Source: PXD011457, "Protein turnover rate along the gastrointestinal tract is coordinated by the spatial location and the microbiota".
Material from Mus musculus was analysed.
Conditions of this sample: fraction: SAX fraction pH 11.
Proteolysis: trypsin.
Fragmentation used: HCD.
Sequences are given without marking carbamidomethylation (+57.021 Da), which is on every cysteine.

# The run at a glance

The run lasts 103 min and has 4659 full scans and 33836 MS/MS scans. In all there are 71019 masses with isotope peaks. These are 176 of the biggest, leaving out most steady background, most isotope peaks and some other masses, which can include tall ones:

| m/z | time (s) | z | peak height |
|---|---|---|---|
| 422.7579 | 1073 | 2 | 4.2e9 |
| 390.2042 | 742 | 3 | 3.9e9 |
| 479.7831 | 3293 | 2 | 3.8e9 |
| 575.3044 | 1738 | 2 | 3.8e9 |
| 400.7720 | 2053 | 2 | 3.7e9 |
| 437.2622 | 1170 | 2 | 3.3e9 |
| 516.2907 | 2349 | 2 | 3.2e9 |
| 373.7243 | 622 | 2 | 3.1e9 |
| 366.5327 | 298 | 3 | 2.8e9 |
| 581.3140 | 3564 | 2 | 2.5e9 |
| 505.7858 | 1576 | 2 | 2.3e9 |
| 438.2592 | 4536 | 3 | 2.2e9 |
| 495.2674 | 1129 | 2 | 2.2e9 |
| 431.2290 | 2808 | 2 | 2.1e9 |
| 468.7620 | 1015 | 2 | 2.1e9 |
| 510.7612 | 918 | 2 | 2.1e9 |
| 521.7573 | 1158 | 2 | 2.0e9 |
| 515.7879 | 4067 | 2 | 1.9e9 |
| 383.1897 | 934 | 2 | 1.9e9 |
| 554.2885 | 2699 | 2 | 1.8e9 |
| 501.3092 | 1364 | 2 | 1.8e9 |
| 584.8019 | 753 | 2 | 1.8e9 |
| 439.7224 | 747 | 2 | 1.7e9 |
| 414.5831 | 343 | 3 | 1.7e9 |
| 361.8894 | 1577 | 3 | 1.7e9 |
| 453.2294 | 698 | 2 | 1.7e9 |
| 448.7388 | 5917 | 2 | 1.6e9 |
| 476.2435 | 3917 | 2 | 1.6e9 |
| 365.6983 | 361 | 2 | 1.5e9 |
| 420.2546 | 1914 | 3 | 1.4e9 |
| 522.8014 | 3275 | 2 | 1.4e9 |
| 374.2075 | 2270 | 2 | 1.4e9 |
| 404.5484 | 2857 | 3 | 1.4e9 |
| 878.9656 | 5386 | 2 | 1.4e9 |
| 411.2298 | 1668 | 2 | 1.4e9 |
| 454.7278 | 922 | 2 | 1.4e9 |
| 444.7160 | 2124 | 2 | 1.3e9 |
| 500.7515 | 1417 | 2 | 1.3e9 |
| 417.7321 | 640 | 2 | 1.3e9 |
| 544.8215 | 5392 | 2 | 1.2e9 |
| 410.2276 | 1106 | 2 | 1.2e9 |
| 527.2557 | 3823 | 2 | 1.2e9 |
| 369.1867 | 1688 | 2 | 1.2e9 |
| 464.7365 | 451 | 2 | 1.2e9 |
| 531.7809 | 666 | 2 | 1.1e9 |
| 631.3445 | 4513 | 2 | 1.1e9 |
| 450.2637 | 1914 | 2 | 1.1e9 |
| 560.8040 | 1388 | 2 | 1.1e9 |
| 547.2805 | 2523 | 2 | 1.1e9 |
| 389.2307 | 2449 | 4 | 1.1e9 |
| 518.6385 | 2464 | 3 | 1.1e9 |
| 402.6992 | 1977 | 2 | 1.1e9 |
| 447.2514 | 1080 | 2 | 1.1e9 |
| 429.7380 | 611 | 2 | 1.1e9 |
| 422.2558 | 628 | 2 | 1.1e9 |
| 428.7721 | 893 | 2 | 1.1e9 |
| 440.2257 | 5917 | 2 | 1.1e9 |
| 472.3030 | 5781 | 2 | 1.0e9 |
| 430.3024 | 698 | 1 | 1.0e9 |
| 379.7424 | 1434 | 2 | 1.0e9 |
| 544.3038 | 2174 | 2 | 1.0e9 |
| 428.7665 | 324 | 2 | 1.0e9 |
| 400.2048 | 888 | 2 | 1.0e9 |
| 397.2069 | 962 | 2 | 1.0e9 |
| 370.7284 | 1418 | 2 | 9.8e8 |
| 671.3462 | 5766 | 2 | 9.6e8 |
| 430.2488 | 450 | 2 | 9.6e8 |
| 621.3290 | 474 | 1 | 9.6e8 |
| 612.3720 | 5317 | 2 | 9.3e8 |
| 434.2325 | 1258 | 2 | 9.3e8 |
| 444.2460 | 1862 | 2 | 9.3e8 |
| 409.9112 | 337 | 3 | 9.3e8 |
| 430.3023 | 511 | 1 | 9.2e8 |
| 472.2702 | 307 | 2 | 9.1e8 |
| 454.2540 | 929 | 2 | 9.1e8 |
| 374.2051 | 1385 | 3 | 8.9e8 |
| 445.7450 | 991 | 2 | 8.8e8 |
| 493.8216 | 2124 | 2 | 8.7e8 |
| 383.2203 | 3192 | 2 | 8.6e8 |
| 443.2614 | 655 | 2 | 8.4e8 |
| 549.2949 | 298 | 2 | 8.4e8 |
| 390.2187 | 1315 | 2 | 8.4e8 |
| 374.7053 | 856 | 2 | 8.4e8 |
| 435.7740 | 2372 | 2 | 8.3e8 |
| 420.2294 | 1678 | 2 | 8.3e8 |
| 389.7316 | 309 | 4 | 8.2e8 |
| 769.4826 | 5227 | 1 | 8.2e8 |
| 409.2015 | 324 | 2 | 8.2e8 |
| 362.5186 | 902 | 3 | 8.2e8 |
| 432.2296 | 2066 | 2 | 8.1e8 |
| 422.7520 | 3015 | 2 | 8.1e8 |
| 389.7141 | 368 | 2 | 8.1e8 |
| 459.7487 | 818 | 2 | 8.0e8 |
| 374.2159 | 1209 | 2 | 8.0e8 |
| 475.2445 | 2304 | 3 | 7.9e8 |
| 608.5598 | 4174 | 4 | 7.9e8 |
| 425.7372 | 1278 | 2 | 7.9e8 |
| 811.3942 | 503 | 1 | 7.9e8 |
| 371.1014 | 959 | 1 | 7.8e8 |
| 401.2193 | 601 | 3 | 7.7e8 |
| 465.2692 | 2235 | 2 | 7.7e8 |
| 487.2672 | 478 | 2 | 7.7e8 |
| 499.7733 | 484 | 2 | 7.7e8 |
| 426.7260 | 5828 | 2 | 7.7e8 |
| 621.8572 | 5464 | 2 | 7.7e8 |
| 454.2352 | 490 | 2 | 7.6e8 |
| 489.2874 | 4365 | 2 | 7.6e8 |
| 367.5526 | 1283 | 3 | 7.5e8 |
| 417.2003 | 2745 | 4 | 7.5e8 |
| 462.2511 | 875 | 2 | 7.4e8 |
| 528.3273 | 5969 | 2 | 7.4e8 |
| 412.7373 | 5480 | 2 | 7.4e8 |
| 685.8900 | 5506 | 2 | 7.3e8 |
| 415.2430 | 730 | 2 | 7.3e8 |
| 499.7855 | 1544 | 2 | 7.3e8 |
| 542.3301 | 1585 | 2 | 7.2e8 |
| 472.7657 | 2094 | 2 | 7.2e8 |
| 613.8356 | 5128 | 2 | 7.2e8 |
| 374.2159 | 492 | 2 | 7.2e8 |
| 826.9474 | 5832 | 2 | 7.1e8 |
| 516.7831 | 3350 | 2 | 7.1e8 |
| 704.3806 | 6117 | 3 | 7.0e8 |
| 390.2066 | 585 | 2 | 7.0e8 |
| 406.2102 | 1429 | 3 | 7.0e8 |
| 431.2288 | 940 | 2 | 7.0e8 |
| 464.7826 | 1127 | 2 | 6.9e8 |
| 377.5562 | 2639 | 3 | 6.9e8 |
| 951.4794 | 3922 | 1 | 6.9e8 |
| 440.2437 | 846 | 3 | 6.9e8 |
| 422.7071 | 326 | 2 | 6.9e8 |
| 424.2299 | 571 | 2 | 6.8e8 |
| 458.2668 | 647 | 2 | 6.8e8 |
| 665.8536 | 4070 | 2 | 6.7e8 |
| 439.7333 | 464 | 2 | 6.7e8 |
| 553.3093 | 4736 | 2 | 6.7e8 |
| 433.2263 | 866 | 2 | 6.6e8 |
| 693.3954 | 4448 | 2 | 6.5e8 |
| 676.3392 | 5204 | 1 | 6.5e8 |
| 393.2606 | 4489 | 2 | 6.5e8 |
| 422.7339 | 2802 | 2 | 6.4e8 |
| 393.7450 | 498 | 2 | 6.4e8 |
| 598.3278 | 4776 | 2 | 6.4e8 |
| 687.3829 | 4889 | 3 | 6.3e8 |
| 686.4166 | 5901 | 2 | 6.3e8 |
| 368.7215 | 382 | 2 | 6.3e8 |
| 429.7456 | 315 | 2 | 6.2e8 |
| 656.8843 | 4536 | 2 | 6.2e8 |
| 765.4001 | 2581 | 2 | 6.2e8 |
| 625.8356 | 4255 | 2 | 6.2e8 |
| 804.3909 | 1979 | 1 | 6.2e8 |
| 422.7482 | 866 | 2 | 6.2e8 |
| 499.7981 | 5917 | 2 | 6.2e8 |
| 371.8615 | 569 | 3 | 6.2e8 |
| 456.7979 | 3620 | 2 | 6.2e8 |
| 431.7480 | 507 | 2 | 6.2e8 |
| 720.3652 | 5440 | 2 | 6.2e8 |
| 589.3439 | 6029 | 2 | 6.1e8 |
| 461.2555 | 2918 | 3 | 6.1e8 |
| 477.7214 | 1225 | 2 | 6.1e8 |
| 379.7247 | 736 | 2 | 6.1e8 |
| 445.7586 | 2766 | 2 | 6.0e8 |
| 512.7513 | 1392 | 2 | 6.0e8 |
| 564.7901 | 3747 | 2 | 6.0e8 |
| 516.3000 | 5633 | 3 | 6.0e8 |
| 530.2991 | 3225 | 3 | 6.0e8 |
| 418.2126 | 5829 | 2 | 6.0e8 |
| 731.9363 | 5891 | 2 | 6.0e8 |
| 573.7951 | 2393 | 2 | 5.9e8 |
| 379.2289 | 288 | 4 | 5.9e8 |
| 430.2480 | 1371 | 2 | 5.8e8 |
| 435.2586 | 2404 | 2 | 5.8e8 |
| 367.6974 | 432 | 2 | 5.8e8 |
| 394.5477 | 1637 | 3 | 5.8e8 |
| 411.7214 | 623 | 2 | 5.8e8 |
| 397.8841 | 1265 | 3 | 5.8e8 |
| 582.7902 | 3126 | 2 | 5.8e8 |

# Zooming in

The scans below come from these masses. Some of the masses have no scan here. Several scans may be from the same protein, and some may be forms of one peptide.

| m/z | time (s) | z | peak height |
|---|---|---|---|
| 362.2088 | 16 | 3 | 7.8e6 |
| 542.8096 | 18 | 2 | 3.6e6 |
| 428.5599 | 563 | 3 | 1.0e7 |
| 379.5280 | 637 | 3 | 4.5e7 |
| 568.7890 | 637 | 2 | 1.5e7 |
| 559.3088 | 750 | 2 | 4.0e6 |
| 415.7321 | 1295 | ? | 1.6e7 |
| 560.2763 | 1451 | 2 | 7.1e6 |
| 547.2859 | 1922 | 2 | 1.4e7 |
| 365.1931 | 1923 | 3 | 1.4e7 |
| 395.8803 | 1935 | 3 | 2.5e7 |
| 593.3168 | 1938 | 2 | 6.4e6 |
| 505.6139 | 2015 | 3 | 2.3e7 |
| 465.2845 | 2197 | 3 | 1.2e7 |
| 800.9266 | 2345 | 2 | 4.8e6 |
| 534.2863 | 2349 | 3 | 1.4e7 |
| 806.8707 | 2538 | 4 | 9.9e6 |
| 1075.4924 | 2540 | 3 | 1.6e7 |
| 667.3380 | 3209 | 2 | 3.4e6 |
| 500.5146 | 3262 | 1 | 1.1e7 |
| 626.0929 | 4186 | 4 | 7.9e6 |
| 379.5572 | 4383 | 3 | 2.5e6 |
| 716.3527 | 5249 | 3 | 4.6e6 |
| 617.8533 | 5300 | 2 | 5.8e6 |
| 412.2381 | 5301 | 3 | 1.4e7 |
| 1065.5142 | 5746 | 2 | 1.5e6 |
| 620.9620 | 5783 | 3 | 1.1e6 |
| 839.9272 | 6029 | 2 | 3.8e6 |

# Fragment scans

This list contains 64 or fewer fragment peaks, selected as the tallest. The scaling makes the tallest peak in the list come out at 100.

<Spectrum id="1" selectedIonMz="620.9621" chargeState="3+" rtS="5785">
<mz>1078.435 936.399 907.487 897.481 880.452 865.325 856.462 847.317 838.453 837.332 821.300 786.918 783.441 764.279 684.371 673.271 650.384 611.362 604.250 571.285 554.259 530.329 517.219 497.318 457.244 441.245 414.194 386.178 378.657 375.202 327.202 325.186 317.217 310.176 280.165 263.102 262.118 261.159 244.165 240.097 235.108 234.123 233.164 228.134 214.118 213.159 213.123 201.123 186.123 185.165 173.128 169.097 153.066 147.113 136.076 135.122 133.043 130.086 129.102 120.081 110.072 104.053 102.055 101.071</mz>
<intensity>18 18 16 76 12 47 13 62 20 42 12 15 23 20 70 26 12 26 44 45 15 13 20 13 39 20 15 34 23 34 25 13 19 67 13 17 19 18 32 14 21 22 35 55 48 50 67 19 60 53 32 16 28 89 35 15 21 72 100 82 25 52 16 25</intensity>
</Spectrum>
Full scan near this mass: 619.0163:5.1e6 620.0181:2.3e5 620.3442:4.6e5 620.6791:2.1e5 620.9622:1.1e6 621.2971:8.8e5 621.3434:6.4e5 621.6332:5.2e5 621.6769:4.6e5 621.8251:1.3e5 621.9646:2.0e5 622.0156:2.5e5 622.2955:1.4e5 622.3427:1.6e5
Peak identities:
y1 +K 147.113
y2 +Y 310.176
y3 +F 457.244
y4 +N 571.285
y5 +L 684.371
y6 +V 783.441
y7 +N 897.481
b3 +DNR 386.178
b4 +M 517.219
b5 +S 604.250
b6 +C 764.279
b7 +T 865.325
b9 +VN 1078.435
y1-18 129.102
y1-17 130.086
y4-17 554.259
y7-17 880.452
b7-18 847.317
a7 837.332
int(TV-28) 173.128
int(VL-28) 185.165
int(VN-28) 186.123
int(TV) 201.123
int(VL) 213.159
int(VN) 214.118
int(LN) 228.134
int(NF-28) 234.123
int(NF) 262.118
int(NVL) 327.202
int(LNF) 375.202
int(NVLN) 441.245
imm(M) 104.053
imm(F) 120.081
imm(C(cam)) 133.043
imm(Y) 136.076
Possible peptides:
#1 DNRMSCTVNVLNFYK 0.99
Protein: Dedicator of cytokinesis protein 1 (Dock1, Q8BUR4)

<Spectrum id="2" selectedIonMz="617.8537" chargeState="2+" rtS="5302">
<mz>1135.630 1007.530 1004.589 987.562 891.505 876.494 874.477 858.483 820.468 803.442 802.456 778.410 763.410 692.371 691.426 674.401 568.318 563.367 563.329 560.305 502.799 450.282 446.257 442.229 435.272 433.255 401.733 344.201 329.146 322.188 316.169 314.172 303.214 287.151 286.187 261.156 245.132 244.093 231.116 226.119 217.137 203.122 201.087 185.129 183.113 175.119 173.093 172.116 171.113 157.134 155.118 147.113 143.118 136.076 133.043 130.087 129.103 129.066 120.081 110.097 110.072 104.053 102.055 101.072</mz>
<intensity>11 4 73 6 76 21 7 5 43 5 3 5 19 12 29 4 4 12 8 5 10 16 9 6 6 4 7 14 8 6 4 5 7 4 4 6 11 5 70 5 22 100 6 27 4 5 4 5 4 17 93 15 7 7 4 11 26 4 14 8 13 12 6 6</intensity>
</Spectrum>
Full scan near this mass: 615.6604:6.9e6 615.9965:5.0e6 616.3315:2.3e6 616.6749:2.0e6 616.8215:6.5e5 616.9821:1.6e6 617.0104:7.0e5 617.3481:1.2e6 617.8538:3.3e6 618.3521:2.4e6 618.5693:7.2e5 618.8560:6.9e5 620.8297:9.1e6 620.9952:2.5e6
Peak identities:
y1 +K 147.113
y2 +R 303.214
y3 +F 450.282
y4 +L 563.367
y5 +Q 691.426
y6 +E 820.468
y7 +A 891.505
y7(2+) 446.257
y8 +L 1004.589
y8(2+) 502.799
y9 +M 1135.630
y9(2+) 568.318
b2 +VM 231.116
b3 +L 344.201
y1-18 129.103
y1-17 130.087
y2-17 286.187
y3-17 433.255
y5-17 674.401
y6-18 802.456
y6-17 803.442
y6-18(2+) 401.733
y7-17 874.477
y8-17 987.562
a2 203.122
int(LA-28) 157.134
int(AE-28) 173.093
int(LA) 185.129
int(AE) 201.087
int(ML-28) 217.137
int(ML) 245.132
int(LAE) 314.172
int(MLA) 316.169
int(AEQ) 329.146
int(LAEQ) 442.229
imm(Q) 101.072
imm(E) 102.055
imm(M) 104.053
imm(F) 120.081
Possible peptides:
#1 VMLAEQLFRK 0.99
Protein: Interferon-induced helicase C domain-containing protein 1 (Ifih1, Q8R5F7)

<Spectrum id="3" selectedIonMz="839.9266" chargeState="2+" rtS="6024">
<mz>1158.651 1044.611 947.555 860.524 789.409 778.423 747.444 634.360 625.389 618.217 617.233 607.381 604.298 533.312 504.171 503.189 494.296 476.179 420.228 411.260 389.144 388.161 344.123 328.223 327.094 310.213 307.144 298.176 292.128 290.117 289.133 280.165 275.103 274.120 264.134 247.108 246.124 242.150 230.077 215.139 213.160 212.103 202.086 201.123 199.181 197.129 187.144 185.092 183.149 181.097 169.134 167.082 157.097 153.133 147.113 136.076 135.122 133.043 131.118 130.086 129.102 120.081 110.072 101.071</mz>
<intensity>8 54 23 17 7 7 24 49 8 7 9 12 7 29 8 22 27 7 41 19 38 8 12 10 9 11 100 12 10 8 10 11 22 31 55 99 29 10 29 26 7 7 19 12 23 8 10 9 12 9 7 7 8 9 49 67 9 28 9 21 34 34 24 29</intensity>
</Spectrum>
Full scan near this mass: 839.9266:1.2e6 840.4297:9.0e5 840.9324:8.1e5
Peak identities:
y1 +K 147.113
y2 +C 307.144
y3 +L 420.228
y4 +L 533.312
y5 +T 634.360
y6 +I 747.444
y7 +L 860.524
y8 +S 947.555
y9 +P 1044.611
y10 +N 1158.651
b2 +QY 292.128
y1-18 129.102
y1-17 130.086
y2-18 289.133
y2-17 290.117
b2-18 274.120
b2-17 275.103
b3-18 388.161
b3-17 389.144
b4-18 503.189
b4-17 504.171
b5-18 617.233
b5-17 618.217
a1 101.071
a2 264.134
int(PS-28) 157.097
int(PS-18) 167.082
int(PS) 185.092
int(IT-28) 187.144
int(IT-18) 197.129
int(SL) 201.123
int(NP) 212.103
int(IT) 215.139
int(ND) 230.077
int(PSL-18) 280.165
int(PSL) 298.176
int(LIT-18) 310.213
int(LIT) 328.223
int(NDN) 344.123
int(PSLI) 411.260
int(PSLITL) 625.389
imm(C(cam)) 133.043
imm(Y) 136.076
Possible peptides:
#1 QYNDNPSLITLLCK 0.99
Protein: Interferon-induced helicase C domain-containing protein 1 (Ifih1, Q8R5F7)

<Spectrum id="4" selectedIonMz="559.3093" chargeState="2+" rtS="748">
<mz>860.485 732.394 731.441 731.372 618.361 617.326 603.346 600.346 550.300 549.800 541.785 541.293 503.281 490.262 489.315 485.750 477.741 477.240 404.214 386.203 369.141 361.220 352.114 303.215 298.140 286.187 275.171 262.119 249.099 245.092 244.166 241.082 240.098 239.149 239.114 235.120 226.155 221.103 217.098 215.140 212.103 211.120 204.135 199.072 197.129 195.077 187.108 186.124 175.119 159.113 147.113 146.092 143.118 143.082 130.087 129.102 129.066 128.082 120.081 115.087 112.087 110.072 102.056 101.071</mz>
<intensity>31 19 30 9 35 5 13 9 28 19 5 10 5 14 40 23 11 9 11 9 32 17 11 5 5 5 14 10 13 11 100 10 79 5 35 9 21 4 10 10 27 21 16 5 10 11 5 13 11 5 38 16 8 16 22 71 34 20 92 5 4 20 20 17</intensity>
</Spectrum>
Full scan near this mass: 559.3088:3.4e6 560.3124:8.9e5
Peak identities:
y1 +K 147.113
y2 +R 303.215
y4 +SV 489.315
y5 +E 618.361
y6 +L 731.441
y7 +E 860.485
b8(2+) 485.750
y1-18 129.102
y1-17 130.087
y2-17 286.187
y5-18 600.346
b2-18 239.114
b2-17 240.098
b3-17 369.141
b8-17(2+) 477.240
a1 101.071
precursor-18(2+) 549.800
imm(E) 102.056
imm(R-17) 112.087
b8-17(2+) 13C 477.741
precursor-18(2+) 13C 550.300
Possible peptides:
#1 QQELESVRK as its M+1 isotope 0.90
Protein: Switch-associated protein 70 (Swap70, Q6A028)

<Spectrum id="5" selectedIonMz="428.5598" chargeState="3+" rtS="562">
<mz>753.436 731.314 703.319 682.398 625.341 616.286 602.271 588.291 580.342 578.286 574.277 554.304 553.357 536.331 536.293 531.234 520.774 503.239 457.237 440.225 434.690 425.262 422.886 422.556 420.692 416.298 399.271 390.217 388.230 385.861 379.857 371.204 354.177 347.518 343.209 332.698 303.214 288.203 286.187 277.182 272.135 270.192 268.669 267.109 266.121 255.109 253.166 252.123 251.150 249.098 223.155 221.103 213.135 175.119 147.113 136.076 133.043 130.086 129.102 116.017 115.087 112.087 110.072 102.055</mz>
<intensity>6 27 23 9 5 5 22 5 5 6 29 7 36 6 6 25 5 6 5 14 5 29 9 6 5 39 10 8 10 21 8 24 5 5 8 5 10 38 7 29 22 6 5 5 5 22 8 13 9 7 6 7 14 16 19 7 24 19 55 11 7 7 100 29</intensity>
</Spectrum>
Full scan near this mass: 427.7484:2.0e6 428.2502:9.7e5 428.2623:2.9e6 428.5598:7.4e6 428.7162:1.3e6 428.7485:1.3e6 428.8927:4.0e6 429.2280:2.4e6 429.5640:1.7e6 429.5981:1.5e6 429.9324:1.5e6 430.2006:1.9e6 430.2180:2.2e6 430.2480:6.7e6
Peak identities:
y1 +K 147.113
y2 +R 303.214
y3 +L 416.298
y4 +H 553.357
y4(2+) 277.182
y5 +E 682.398
y6 +A 753.436
y7(2+) +C 457.237
y9(3+) +RV 390.217
b2 +DR 272.135
b3 +V 371.204
b4 +C 531.234
b4(2+) 266.121
b5 +A 602.271
b6 +E 731.314
b7(2+) +H 434.690
y1-18 129.102
y1-17 130.086
y2-17 286.187
y3-17 399.271
y4-17 536.331
y4-17(2+) 268.669
y5-18(2+) 332.698
b2-17 255.109
b3-17 354.177
a3 343.209
a4 503.239
a5 574.277
a6 703.319
precursor-18(3+) 422.556
precursor-17(3+) 422.886
int(HL-28) 223.155
int(EH-18) 249.098
int(HL) 251.150
int(EH) 267.109
int(LR) 270.192
int(EHLR) 536.293
imm(E) 102.055
imm(H) 110.072
imm(R-17) 112.087
imm(C(cam)) 133.043
Possible peptides:
#1 DRVCAEHLRK 0.99
Protein: Interferon-induced helicase C domain-containing protein 1 (Ifih1, Q8R5F7)

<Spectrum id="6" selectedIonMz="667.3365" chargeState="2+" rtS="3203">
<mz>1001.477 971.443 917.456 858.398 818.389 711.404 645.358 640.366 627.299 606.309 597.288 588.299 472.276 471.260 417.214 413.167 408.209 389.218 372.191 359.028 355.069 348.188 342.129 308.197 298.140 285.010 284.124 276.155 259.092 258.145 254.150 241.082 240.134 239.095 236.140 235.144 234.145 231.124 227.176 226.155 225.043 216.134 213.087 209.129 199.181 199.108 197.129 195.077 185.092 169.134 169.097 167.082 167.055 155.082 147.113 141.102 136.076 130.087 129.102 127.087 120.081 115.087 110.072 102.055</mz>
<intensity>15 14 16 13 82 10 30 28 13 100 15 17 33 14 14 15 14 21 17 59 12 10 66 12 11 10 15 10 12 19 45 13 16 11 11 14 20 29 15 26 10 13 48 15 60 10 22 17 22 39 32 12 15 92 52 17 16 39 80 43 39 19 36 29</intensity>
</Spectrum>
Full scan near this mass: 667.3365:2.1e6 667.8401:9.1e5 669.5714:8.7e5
Peak identities:
y1 +K 147.113
y2 +S 234.145
y4 +SS 408.209
y6 +PT 606.309
y8 +PD 818.389
y9 +V 917.456
b2 +GP 155.082
b3 +V 254.150
b4 +Y 417.214
y1-18 129.102
y1-17 130.087
y2-18 216.134
y6-18 588.299
b3-18 236.140
a2 127.087
a3 226.155
a4 389.218
imm(Y) 136.076
Possible peptides:
#1 GPVYVPDPTSSSK 0.99
Protein: Tyrosine-protein kinase HCK (Hck, P08103)

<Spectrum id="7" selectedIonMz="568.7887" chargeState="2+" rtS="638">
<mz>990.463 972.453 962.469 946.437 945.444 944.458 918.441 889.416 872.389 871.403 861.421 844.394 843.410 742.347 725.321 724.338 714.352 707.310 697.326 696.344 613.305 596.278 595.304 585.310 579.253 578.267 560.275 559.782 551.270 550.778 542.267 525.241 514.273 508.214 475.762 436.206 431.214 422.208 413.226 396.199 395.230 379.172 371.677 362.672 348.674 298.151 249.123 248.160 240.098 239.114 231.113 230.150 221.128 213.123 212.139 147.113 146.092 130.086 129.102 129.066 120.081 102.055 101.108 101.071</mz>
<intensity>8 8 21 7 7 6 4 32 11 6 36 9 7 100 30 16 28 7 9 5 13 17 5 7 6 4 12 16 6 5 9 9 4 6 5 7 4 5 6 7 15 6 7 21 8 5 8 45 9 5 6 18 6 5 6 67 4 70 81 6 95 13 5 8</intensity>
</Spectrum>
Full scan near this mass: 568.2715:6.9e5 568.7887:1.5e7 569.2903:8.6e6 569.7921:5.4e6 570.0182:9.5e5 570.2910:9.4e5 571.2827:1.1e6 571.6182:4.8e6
Peak identities:
y1 +K 147.113
y2 +T 248.160
y3 +F 395.230
y5 +AE 595.304
b3 +QQR 413.226
b4 +E 542.267
b5 +A 613.305
b6 +E 742.347
b6(2+) 371.677
b7 +F 889.416
b8 +T 990.463
y1-18 129.102
y1-17 130.086
y2-18 230.150
b2-18 239.114
b2-17 240.098
b3-17 396.199
b4-17 525.241
b5-17 596.278
b5-18(2+) 298.151
b6-17 725.321
b6-18(2+) 362.672
b7-18 871.403
b7-17 872.389
b7-18(2+) 436.206
b8-18 972.453
a1 101.071
a4 514.273
a5 585.310
a6 714.352
a7 861.421
a8 962.469
precursor-18(2+) 559.782
precursor-17(2+) 560.275
int(FT-28) 221.128
int(FT-18) 231.113
int(FT) 249.123
imm(K) 101.108
imm(E) 102.055
imm(F) 120.081
Possible peptides:
#1 QQREAEFTK 0.99
Protein: Signal peptidase complex subunit 2 (Spcs2, Q9CYN2)

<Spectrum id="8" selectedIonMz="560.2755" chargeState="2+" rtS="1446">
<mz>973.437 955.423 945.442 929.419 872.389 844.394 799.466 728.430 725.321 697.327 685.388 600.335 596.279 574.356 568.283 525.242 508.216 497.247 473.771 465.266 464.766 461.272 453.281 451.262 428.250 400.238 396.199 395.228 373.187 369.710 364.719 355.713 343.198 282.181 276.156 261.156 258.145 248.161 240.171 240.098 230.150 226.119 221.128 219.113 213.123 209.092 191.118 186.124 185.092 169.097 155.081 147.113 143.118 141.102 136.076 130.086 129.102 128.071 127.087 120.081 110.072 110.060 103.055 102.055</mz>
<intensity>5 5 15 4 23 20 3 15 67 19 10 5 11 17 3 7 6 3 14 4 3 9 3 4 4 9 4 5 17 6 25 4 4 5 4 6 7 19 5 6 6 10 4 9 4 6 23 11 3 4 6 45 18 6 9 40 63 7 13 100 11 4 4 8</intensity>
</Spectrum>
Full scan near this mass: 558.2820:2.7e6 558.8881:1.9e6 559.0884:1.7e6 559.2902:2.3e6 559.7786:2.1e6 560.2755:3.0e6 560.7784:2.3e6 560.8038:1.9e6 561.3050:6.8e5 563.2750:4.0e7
Against scan 7, the neutral mass is about 17.03 Da lighter. Shared peaks include that scan's y1, y2 and y3. Moved by the same mass: scan 7's b3 to 396.199, b4 to 525.242, b5 to 596.279, b6 to 725.321, b7 to 872.389.
Peak identities:
y1 +K 147.113
y2 +T 248.161
y3 +F 395.228
b2 +(pyro)-QQ 240.098
b3 +R 396.199
b4 +E 525.242
b5 +A 596.279
b6 +E 725.321
b7 +F 872.389
b8 +T 973.437
y1-18 129.102
y1-17 130.086
y2-18 230.150
b4-17 508.216
b8-18 955.423
a4 497.247
a5 568.283
a6 697.327
a7 844.394
a8 945.442
imm(E) 102.055
imm(F) 120.081
Possible peptides:
#1 (pyro)-QQREAEFTK 0.99
Protein: Signal peptidase complex subunit 2 (Spcs2, Q9CYN2)

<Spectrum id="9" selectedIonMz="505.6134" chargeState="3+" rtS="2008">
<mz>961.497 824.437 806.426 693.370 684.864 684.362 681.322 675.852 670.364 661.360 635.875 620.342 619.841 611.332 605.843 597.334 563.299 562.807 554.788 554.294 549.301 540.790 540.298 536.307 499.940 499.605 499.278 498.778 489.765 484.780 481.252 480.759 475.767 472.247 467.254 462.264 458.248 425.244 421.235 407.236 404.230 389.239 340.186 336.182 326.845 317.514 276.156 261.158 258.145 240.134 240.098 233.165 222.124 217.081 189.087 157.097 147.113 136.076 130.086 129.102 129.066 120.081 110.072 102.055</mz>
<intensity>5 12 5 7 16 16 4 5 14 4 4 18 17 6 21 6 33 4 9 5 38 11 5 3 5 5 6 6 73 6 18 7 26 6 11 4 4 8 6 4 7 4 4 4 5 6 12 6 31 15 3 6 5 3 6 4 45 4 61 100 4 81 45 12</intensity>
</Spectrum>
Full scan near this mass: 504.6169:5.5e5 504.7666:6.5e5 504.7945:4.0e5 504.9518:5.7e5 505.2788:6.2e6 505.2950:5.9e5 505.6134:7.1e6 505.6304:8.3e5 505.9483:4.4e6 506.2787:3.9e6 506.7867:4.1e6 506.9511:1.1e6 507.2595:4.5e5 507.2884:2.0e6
Peak identities:
y1 +K 147.113
y2 +E 276.156
y3 +L 389.239
y4 +F 536.307
y11(3+) 462.264
b5(2+) 336.182
b7(2+) +VA 421.235
b8(2+) +H 489.765
b9(2+) +F 563.299
b10(2+) +L 619.841
b11(2+) +E 684.362
y1-18 129.102
y1-17 130.086
y2-18 258.145
b2-18 240.098
b7-17 824.437
b8-17 961.497
b8-18(2+) 480.759
b8-17(2+) 481.252
b9-18(2+) 554.294
b9-17(2+) 554.788
b10-17(2+) 611.332
b11-17(2+) 675.852
a1 102.055
precursor-18(3+) 499.278
precursor-17(3+) 499.605
int(FL-28) 233.165
int(FL) 261.158
imm(H) 110.072
imm(F) 120.081
precursor-17(3+) 13C 499.940
b10(2+) 13C 620.342
b11(2+) 13C 684.864
Possible peptides:
#1 EQRTRVAHFLEK as its M+1 isotope 0.99
Protein: Coatomer subunit beta' (Copb2, O55029)

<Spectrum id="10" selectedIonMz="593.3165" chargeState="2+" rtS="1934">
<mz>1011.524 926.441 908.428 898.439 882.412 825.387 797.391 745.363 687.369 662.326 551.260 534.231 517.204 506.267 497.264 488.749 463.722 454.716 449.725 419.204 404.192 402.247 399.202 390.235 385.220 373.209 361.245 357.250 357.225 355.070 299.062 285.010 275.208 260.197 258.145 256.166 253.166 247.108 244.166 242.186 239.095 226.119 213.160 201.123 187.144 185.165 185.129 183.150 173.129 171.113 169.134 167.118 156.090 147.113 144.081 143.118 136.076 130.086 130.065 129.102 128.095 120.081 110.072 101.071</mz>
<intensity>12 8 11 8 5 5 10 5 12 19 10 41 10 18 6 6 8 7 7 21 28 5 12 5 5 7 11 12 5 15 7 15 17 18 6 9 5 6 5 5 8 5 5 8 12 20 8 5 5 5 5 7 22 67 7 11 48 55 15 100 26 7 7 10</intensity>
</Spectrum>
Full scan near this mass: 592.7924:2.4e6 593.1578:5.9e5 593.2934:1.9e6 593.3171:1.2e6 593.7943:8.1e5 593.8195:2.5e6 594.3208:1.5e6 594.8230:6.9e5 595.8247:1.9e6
Peak identities:
y1 +K 147.113
y2 +L 260.197
y3 +T 361.245
b3 +RFD 419.204
b4 +D 534.231
b5 +K 662.326
b6 +Y 825.387
b7 +T 926.441
b7(2+) 463.722
y1-18 129.102
y1-17 130.086
y2-18 242.186
y8-18 1011.524
y8-18(2+) 506.267
b4-17 517.204
b6-18(2+) 404.192
b7-18 908.428
b7-18(2+) 454.716
a6 797.391
a7 898.439
imm(F) 120.081
imm(Y) 136.076
Possible peptides:
#1 RFDDKYTLK 0.99
Protein: Signal peptidase complex subunit 2 (Spcs2, Q9CYN2)

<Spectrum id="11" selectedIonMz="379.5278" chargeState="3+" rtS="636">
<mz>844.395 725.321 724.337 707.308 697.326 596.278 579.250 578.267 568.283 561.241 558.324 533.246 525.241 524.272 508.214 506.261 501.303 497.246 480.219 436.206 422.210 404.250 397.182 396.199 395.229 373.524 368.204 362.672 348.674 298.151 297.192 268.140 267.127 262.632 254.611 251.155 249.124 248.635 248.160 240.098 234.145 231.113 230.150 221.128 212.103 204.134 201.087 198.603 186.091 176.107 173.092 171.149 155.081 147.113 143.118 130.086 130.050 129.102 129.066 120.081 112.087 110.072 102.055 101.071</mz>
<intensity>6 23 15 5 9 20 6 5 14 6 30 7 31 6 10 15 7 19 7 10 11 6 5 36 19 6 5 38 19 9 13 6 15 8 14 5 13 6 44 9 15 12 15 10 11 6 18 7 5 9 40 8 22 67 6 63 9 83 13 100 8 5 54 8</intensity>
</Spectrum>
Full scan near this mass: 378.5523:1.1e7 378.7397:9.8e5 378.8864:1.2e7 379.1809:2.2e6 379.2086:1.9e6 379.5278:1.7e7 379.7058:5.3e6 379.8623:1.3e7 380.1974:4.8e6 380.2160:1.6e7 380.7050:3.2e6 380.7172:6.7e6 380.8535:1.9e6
Same neutral mass as scan 7, at another charge and at about the same time. The peaks in common include that scan's y1, y2 and y3.
Peak identities:
y1 +K 147.113
y2 +T 248.160
y3 +F 395.229
y4 +E 524.272
y1-18 129.102
y1-17 130.086
y2-18 230.150
y4-18 506.261
b2-17 240.098
b3-17 396.199
b3-17(2+) 198.603
b4-17 525.241
b4-18(2+) 262.632
b5-17 596.278
b5-18(2+) 298.151
b6-17 725.321
b6-18(2+) 362.672
b7-18(2+) 436.206
a1 101.071
precursor-18(3+) 373.524
int(EA-28) 173.092
int(EA) 201.087
int(FT-28) 221.128
int(FT-18) 231.113
int(FT) 249.124
imm(E) 102.055
imm(R-17) 112.087
imm(F) 120.081
Possible peptides:
#1 QQREAEFTK 0.99
Protein: Signal peptidase complex subunit 2 (Spcs2, Q9CYN2)

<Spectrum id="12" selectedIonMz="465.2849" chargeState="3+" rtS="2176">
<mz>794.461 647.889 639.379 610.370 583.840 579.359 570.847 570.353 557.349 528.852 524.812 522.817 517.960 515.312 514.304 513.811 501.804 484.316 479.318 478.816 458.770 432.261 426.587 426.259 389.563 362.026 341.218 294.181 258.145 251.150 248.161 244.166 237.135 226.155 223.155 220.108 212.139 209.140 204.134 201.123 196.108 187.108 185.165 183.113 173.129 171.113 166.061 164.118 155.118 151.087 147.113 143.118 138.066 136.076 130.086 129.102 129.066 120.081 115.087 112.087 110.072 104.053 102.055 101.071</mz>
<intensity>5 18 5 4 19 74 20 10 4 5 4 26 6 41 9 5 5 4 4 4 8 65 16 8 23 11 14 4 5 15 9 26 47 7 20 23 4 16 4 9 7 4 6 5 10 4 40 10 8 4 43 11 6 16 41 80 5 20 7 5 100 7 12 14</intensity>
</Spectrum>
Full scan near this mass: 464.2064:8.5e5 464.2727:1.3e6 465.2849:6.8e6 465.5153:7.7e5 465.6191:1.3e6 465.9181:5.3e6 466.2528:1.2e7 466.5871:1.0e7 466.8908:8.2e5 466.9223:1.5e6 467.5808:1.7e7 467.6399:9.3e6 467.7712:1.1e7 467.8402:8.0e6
Peak identities:
y1 +K 147.113
y2 +T 248.161
y9(2+) 522.817
y10(2+) +I 579.359
y11(2+) +H 647.889
y11(3+) 432.261
b2 +VH 237.135
y1-18 129.102
y1-17 130.086
y9-18(2+) 513.811
y9-17(2+) 514.304
y10-18(2+) 570.353
y10-17(2+) 570.847
y11-17(2+) 639.379
b9-18(2+) 515.312
a2 209.140
int(IG-28) 143.118
int(IG) 171.113
int(VT-28) 173.129
int(VT-18) 183.113
int(VT) 201.123
int(HI-28) 223.155
int(HI) 251.150
imm(H) 110.072
imm(R-17) 112.087
Possible peptides:
#1 VHIGRLTRNVTK 0.90
Protein: RNA-binding protein with serine-rich domain 1 (Rnps1, Q99M28)

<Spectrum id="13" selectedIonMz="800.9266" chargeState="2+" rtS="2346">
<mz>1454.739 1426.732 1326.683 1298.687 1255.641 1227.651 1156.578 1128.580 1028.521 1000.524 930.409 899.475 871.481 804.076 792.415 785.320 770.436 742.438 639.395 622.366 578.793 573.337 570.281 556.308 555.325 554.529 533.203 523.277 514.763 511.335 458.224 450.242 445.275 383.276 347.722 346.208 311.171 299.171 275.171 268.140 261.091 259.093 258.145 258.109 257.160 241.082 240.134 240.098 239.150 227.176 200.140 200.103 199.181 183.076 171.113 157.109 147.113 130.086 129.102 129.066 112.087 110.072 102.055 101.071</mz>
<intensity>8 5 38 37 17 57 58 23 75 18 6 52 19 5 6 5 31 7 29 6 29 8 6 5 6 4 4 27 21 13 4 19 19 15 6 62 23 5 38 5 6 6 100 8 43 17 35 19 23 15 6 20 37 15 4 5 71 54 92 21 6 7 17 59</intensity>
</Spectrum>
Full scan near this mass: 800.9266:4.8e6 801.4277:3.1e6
Peak identities:
y1 +K 147.113
y2 +Q 275.171
y3 +A 346.208
y4 +V 445.275
y5 +Q 573.337
b2 +LI 227.176
b3 +R 383.276
b4 +Q 511.335
b5 +Q 639.395
b6 +M 770.436
b7 +E 899.475
b7(2+) 450.242
b8 +E 1028.521
b8(2+) 514.763
b9 +Q 1156.578
b9(2+) 578.793
b10 +V 1255.641
b11 +A 1326.683
b12 +Q 1454.739
y1-18 129.102
y1-17 130.086
y2-18 257.160
y2-17 258.145
y5-17 556.308
b5-17 622.366
b9-17(2+) 570.281
a2 199.181
a6 742.438
a7 871.481
a8 1000.524
a9 1128.580
a10 1227.651
a11 1298.687
precursor-17(2+) 792.415
int(VA) 171.113
int(AQ) 200.103
int(EQ-18) 240.098
int(EE-18) 241.082
int(EQ) 258.109
int(EE) 259.093
int(ME) 261.091
int(QVA) 299.171
imm(Q) 101.071
imm(E) 102.055
imm(R-17) 112.087
Possible peptides:
#1 LIRQQMEEQVAQK 0.99
Protein: Switch-associated protein 70 (Swap70, Q6A028)

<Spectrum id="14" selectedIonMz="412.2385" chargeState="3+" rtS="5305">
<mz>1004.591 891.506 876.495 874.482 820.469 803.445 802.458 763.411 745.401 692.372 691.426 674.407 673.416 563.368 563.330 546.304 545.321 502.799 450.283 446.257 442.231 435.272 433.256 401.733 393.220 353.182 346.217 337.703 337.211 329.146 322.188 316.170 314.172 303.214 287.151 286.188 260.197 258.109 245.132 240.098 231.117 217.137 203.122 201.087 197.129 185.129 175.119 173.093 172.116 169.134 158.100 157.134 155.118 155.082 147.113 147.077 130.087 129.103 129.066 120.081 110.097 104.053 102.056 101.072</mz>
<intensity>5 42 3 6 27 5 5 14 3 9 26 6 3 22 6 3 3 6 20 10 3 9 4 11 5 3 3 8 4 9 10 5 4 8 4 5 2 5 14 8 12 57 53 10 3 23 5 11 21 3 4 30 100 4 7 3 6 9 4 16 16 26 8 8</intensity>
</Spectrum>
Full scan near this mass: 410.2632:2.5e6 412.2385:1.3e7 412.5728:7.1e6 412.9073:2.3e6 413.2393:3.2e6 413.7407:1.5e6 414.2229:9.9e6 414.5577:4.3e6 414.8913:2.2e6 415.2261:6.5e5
Same neutral mass as scan 2, at another charge and at about the same time. The peaks in common include that scan's y3, y4, y5, y6, y7, y7(2+), y8 and y8(2+).
Peak identities:
y1 +K 147.113
y2 +R 303.214
y3 +F 450.283
y4 +L 563.368
y5 +Q 691.426
y5(2+) 346.217
y6 +E 820.469
y7 +A 891.506
y7(2+) 446.257
y8 +L 1004.591
y8(2+) 502.799
b2 +VM 231.117
y1-18 129.103
y1-17 130.087
y2-17 286.188
y3-17 433.256
y5-17(2+) 337.703
y6-18 802.458
y6-17 803.445
y6-18(2+) 401.733
y7-17 874.482
a2 203.122
int(LA-28) 157.134
int(AE-28) 173.093
int(LA) 185.129
int(AE) 201.087
int(ML-28) 217.137
int(EQ-18) 240.098
int(ML) 245.132
int(EQ) 258.109
int(LAE) 314.172
int(MLA) 316.170
int(AEQ) 329.146
int(LAEQ) 442.231
int(QLFR) 545.321
imm(Q) 101.072
imm(E) 102.056
imm(M) 104.053
imm(F) 120.081
Possible peptides:
#1 VMLAEQLFRK 0.99
Protein: Interferon-induced helicase C domain-containing protein 1 (Ifih1, Q8R5F7)

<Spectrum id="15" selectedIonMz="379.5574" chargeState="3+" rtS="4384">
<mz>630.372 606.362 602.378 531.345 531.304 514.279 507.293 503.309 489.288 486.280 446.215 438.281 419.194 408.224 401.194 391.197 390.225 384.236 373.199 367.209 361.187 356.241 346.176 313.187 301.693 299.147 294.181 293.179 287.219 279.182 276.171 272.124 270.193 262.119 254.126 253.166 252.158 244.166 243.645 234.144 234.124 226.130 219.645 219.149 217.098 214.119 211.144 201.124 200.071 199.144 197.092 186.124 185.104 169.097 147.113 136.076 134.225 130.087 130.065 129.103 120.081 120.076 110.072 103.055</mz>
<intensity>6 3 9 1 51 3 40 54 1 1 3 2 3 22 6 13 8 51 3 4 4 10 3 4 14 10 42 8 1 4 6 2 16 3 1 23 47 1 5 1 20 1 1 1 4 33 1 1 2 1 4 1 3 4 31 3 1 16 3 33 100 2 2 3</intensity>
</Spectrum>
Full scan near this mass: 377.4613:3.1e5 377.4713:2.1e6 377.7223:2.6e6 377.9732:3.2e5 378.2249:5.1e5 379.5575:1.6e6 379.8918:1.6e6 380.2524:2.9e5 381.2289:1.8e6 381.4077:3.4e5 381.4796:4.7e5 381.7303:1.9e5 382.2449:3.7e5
Peak identities:
y1 +K 147.113
y2 +F 294.181
y3 +N 408.224
y4 +V 507.293
y5 +V 606.362
b2 +IR 270.193
b3 +N 384.236
b4 +F 531.304
b5 +V 630.372
y1-18 129.103
y1-17 130.087
y2-18 276.171
y3-17 391.197
b2-17 253.166
b3-17 367.209
b4-17 514.279
a3 356.241
a4 503.309
a5 602.378
int(VN-28) 186.124
int(VV) 199.144
int(VN) 214.119
int(NF-28) 234.124
int(NF) 262.119
int(VVN) 313.187
int(NFV) 361.187
imm(F) 120.081
Possible peptides:
#1 IRNFVVNFK 0.99
Protein: Interferon-induced helicase C domain-containing protein 1 (Ifih1, Q8R5F7)

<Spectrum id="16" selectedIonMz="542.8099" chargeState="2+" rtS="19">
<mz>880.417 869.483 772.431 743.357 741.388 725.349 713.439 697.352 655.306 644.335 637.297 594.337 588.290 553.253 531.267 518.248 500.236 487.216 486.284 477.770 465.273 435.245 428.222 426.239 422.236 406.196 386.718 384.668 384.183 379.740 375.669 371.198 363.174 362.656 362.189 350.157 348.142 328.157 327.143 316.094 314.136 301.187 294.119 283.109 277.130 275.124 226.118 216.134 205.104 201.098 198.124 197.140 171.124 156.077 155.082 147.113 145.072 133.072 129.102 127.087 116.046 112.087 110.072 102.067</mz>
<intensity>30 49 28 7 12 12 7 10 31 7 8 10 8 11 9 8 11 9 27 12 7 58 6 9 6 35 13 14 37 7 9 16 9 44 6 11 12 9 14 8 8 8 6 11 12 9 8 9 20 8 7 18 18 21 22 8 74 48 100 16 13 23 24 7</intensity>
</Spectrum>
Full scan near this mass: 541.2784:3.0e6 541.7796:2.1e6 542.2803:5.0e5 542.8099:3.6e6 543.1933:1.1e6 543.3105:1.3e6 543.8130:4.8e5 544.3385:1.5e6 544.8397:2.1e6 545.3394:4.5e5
Peak identities:
y1 +K 147.113
y6 772.431
y6(2+) 386.718
y7 +P 869.483
y7(2+) 435.245
b2 +SK 216.134
y1-18 129.102
y7-18(2+) 426.239
b2-18 198.124
imm(R-17) 112.087
Possible peptides:
#1 SKPPKRDEK 0.90
Protein: RNA-binding protein with serine-rich domain 1 (Rnps1, Q99M28)

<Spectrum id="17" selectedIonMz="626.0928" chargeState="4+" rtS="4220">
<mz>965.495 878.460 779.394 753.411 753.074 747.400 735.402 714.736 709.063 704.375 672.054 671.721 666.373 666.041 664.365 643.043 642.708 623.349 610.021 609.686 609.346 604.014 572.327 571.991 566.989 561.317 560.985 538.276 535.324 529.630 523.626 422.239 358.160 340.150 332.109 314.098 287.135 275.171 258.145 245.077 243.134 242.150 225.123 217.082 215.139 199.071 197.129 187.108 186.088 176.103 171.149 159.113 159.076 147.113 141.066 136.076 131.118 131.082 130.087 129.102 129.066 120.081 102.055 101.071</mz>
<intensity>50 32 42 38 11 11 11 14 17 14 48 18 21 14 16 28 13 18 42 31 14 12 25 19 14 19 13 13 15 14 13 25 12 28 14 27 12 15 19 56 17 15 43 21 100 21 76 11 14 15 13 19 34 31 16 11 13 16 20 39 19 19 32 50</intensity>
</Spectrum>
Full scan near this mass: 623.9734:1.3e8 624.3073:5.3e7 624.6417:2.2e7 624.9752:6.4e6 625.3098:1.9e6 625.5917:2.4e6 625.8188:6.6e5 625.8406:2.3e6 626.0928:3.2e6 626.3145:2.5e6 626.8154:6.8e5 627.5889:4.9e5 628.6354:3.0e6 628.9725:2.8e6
Peak identities: none made
Possible peptides: none found
Seems to contain ions of: TGQSVDELFQK, 2+, precursor 626.32. Ions: y1 147.113, b2 159.076, y2 275.171, b3 287.135, y3 422.239, y4 535.324, y5 664.365, y6 779.394, y7 878.460, y8 965.495

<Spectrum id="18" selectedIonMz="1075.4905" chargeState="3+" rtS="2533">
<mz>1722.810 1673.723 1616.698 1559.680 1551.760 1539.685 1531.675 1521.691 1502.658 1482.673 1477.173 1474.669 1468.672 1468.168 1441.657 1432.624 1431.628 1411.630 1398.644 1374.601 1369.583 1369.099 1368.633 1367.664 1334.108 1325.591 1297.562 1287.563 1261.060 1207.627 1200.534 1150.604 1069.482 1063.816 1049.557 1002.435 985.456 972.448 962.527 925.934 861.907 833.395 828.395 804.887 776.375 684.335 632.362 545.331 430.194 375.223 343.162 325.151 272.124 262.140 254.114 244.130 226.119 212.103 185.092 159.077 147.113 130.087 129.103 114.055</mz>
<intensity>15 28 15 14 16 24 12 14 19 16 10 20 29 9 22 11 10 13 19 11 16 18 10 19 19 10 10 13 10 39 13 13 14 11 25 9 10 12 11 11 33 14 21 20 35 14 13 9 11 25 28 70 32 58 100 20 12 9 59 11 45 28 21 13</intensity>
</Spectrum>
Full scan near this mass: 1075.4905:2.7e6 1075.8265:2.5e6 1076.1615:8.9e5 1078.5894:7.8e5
Peak identities:
y1 +K 147.113
y2 +D 262.140
y3 +L 375.223
y5 +GL 545.331
y6 +S 632.362
y9 +SSR 962.527
y10 +S 1049.557
y11 +T 1150.604
y12 +G 1207.627
y13 +C 1367.664
y13(2+) 684.335
y15(2+) +PS 776.375
y16(2+) +G 804.887
y17(2+) +G 833.395
y18 +G 1722.810
y18(2+) 861.907
y20(2+) +GA 925.934
y31(2+) 1334.108
y33(2+) +SQ 1441.657
y34(2+) +A 1477.173
b1 +(ac)-A 114.055
b2 +A 185.092
b3 +S 272.124
b4 +A 343.162
b5 +S 430.194
b9 828.395
b11 +SG 972.448
b15 1200.534
b16 +S 1287.563
b17 +S 1374.601
b18 +G 1431.628
b19 +A 1502.658
b20 +G 1559.680
b21 +G 1616.698
b22 +G 1673.723
b36(2+) 1539.685
y1-18 129.103
y1-17 130.087
y31-17(2+) 1325.591
y34-18(2+) 1468.168
y34-17(2+) 1468.672
b3-18 254.114
b4-18 325.151
a3 244.130
a19 1474.669
a20 1531.675
precursor-18(3+) 1069.482
int(AS) 159.077
int(GGP) 212.103
b18 13C 1432.624
Possible peptides:
#1 (ac)-AASASQGGRSGGGGGSSGAGGGPSCGTSSSRSGLLDK 0.99
Protein: Signal peptidase complex subunit 2 (Spcs2, Q9CYN2)

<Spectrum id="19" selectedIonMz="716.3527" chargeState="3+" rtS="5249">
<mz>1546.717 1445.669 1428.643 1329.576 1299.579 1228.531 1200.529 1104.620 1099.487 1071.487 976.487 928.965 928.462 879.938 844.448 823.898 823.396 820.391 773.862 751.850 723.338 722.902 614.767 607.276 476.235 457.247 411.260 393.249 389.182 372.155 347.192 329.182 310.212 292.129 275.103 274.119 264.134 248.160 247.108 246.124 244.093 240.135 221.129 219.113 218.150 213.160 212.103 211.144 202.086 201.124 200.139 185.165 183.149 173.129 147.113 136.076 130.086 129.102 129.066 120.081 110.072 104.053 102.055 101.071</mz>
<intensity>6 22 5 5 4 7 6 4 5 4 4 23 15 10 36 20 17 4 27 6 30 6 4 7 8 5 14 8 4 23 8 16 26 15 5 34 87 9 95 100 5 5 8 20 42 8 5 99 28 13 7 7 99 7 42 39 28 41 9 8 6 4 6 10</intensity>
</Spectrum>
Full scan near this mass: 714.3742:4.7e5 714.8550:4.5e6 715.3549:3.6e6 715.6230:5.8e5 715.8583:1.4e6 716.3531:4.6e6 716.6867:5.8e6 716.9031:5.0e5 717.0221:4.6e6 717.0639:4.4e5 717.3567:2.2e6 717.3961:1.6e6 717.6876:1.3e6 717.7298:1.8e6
Peak identities:
y1 +K 147.113
y2 +A 218.150
y3 +E 347.192
y4 +E 476.235
y5 +M 607.276
y7 +NV 820.391
y8 +R 976.487
y12 1445.669
y12(2+) 723.338
y13 +T 1546.717
y13(2+) 773.862
y14(2+) +V 823.396
y15(2+) +L 879.938
y16(2+) +P 928.462
b2 +QY 292.129
b3 +P 389.182
y1-18 129.102
y1-17 130.086
y2-18 200.139
y2-17 201.124
y3-18 329.182
y12-17 1428.643
b2-18 274.119
b2-17 275.103
b3-17 372.155
a1 101.071
a2 264.134
int(PL-28) 183.149
int(LV-28) 185.165
int(PL) 211.144
int(PN) 212.103
int(LV) 213.160
int(NE) 244.093
int(PLV) 310.212
int(PLVT) 411.260
imm(E) 102.055
imm(M) 104.053
imm(Y) 136.076
y14(2+) 13C 823.898
y16(2+) 13C 928.965
Possible peptides:
#1 QYPLVTPNEERNVMEEAK 0.99
Protein: Coatomer subunit beta' (Copb2, O55029)

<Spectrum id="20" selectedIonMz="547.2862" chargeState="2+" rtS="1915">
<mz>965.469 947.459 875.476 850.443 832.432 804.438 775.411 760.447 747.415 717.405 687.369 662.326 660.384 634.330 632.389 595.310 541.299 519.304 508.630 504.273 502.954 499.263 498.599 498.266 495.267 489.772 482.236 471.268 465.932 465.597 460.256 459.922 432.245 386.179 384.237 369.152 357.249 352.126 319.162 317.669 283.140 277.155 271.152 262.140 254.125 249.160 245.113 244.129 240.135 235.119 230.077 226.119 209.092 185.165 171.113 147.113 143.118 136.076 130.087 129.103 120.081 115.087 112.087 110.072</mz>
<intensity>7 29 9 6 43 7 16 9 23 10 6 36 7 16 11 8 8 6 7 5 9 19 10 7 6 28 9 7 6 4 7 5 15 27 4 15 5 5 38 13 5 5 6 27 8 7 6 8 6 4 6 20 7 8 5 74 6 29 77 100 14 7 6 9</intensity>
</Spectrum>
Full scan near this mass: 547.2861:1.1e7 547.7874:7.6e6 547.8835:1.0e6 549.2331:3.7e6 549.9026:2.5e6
Peak identities:
y1 +K 147.113
y2 +D 262.140
y3 +G 319.162
y4 +L 432.245
y5 +Y 595.310
y8(2+) +NRL 489.772
b2 +DN 230.077
b3 +R 386.179
b4 +L 499.263
b5 +Y 662.326
b6 +L 775.411
b7 +G 832.432
b8 +D 947.459
y1-18 129.103
y1-17 130.087
y2-18 244.129
y2-17 245.113
b3-17 369.152
b4-17 482.236
a4 471.268
a5 634.330
a6 747.415
a7 804.438
int(LG-28) 143.118
int(LG) 171.113
int(LY-28) 249.160
int(NR) 271.152
int(LY) 277.155
int(NRL) 384.237
imm(R-17) 112.087
imm(Y) 136.076
Possible peptides:
#1 DNRLYLGDK 0.99
Protein: Coatomer subunit beta' (Copb2, O55029)

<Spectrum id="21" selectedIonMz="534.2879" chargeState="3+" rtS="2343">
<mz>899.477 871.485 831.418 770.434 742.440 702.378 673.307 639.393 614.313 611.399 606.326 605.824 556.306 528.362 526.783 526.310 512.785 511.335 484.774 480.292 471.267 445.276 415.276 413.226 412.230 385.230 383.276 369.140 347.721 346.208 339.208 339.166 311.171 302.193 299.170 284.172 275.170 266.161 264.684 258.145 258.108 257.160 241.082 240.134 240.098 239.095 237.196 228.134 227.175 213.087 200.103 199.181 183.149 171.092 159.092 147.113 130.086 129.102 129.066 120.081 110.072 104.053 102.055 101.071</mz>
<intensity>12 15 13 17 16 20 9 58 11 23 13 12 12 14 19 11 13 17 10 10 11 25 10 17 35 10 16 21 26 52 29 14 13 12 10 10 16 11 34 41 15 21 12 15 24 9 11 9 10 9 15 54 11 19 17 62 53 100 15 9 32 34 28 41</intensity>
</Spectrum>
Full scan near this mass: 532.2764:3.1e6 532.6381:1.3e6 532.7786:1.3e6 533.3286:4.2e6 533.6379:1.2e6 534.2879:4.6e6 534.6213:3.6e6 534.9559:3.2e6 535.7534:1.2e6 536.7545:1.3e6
The same neutral mass as scan 13, at another charge and at about the same time. The peaks in common include that scan's b4, b5, b6, b7, y1, y2, y3 and y4.
Peak identities:
y1 +K 147.113
y2 +Q 275.170
y3 +A 346.208
y4 +V 445.276
y6 +EQ 702.378
y7 +E 831.418
b2 +LI 227.175
b3 +R 383.276
b4 +Q 511.335
b5 +Q 639.393
b6 +M 770.434
b7 +E 899.477
y1-18 129.102
y1-17 130.086
y2-18 257.160
y2-17 258.145
y5-17 556.306
a2 199.181
a5 611.399
a6 742.440
a7 871.485
int(QVA) 299.170
int(RQQ) 413.226
int(IRQQ) 526.310
imm(Q) 101.071
imm(E) 102.055
imm(M) 104.053
Possible peptides:
#1 LIRQQMEEQVAQK 0.99
Protein: Switch-associated protein 70 (Swap70, Q6A028)

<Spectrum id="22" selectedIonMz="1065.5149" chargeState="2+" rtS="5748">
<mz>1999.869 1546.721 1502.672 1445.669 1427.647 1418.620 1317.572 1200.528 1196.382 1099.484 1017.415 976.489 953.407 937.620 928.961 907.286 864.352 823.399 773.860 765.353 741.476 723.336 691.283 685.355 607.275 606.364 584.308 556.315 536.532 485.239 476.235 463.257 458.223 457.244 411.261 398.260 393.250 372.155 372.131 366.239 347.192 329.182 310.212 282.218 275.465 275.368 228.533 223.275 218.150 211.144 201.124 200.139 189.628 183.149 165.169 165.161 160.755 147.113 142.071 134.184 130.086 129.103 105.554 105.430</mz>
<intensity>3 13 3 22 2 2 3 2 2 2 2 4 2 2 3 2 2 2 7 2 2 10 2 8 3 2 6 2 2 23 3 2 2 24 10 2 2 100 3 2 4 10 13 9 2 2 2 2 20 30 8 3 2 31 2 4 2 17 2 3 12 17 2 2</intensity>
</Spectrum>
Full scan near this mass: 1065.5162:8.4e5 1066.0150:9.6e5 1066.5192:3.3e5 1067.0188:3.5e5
Against scan 19, the neutral mass is about 17.02 Da lighter. The peaks in common include that scan's y4, y5, y8, y12, y12(2+), y13, y13(2+) and y14(2+). Moved by the same mass: scan 19's b3 to 372.155.
Peak identities:
y1 +K 147.113
y2 +A 218.150
y3 +E 347.192
y4 +E 476.235
y5 +M 607.275
y8 +RNV 976.489
y12 1445.669
y12(2+) 723.336
y13 +T 1546.721
y13(2+) 773.860
y14(2+) +V 823.399
b3 +(pyro)-QYP 372.155
b4 +L 485.239
b5 +V 584.308
b6 +T 685.355
y1-18 129.103
y1-17 130.086
y2-18 200.139
y2-17 201.124
y3-18 329.182
y4-18 458.223
y12-18 1427.647
y13-17(2+) 765.353
a4 457.244
a5 556.315
int(PL-28) 183.149
int(PL) 211.144
int(PLV) 310.212
int(PLVT) 411.261
Possible peptides:
#1 (pyro)-QYPLVTPNEERNVMEEAK 0.99
Protein: Coatomer subunit beta' (Copb2, O55029)

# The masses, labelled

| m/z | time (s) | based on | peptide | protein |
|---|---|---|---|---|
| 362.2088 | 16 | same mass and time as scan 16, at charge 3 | SKPPKRDEK | Rnps1 |
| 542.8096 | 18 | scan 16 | SKPPKRDEK | Rnps1 |
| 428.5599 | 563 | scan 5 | DRVCAEHLRK | Ifih1 |
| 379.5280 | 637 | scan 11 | QQREAEFTK | Spcs2 |
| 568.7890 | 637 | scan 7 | QQREAEFTK | Spcs2 |
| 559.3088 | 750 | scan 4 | QQELESVRK as its M+1 isotope | Swap70 |
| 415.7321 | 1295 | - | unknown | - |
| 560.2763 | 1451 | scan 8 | (pyro)-QQREAEFTK | Spcs2 |
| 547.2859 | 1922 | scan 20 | DNRLYLGDK | Copb2 |
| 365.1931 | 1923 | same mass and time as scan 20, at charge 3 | DNRLYLGDK | Copb2 |
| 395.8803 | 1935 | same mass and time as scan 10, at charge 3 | RFDDKYTLK | Spcs2 |
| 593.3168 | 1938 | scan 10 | RFDDKYTLK | Spcs2 |
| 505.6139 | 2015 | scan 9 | EQRTRVAHFLEK as its M+1 isotope | Copb2 |
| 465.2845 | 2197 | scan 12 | VHIGRLTRNVTK | Rnps1 |
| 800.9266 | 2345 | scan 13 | LIRQQMEEQVAQK | Swap70 |
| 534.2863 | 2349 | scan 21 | LIRQQMEEQVAQK | Swap70 |
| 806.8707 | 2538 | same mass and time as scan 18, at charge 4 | (ac)-AASASQGGRSGGGGGSSGAGGGPSCGTSSSRSGLLDK | Spcs2 |
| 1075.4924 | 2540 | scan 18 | (ac)-AASASQGGRSGGGGGSSGAGGGPSCGTSSSRSGLLDK | Spcs2 |
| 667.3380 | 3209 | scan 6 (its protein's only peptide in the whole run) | GPVYVPDPTSSSK | Hck (rests on one peptide) |
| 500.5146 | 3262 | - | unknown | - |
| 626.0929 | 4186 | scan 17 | unknown | - |
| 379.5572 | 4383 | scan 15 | IRNFVVNFK | Ifih1 |
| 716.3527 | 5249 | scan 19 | QYPLVTPNEERNVMEEAK | Copb2 |
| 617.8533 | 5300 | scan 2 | VMLAEQLFRK | Ifih1 |
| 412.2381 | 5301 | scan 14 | VMLAEQLFRK | Ifih1 |
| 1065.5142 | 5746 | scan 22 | (pyro)-QYPLVTPNEERNVMEEAK | Copb2 |
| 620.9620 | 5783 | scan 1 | DNRMSCTVNVLNFYK | Dock1 |
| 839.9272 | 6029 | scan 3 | QYNDNPSLITLLCK | Ifih1 |

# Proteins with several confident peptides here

- Scans 2, 3, 5, 14 and 15: 4 peptides of Interferon-induced helicase C domain-containing protein 1 (Ifih1, Q8R5F7). These scans cover residues 367-376, 598-607, 895-908 and 984-992 of its 1025 residues.
- Scans 4, 13 and 21: 2 peptides of Switch-associated protein 70 (Swap70, Q6A028). These scans cover residues 352-360 and 396-408 of its 585 residues.
- Scans 7, 8, 10, 11 and 18: 3 peptides of Signal peptidase complex subunit 2 (Spcs2, Q9CYN2). These scans cover residues 2-38, 165-173 and 183-191 of its 226 residues.
- Scans 9, 19, 20 and 22: 3 peptides of Coatomer subunit beta' (Copb2, O55029). These scans cover residues 570-578, 616-627 and 823-840 of its 905 residues.
- Scans 12 and 16: 2 peptides of RNA-binding protein with serine-rich domain 1 (Rnps1, Q99M28). These scans cover residues 141-149 and 163-174 of its 305 residues.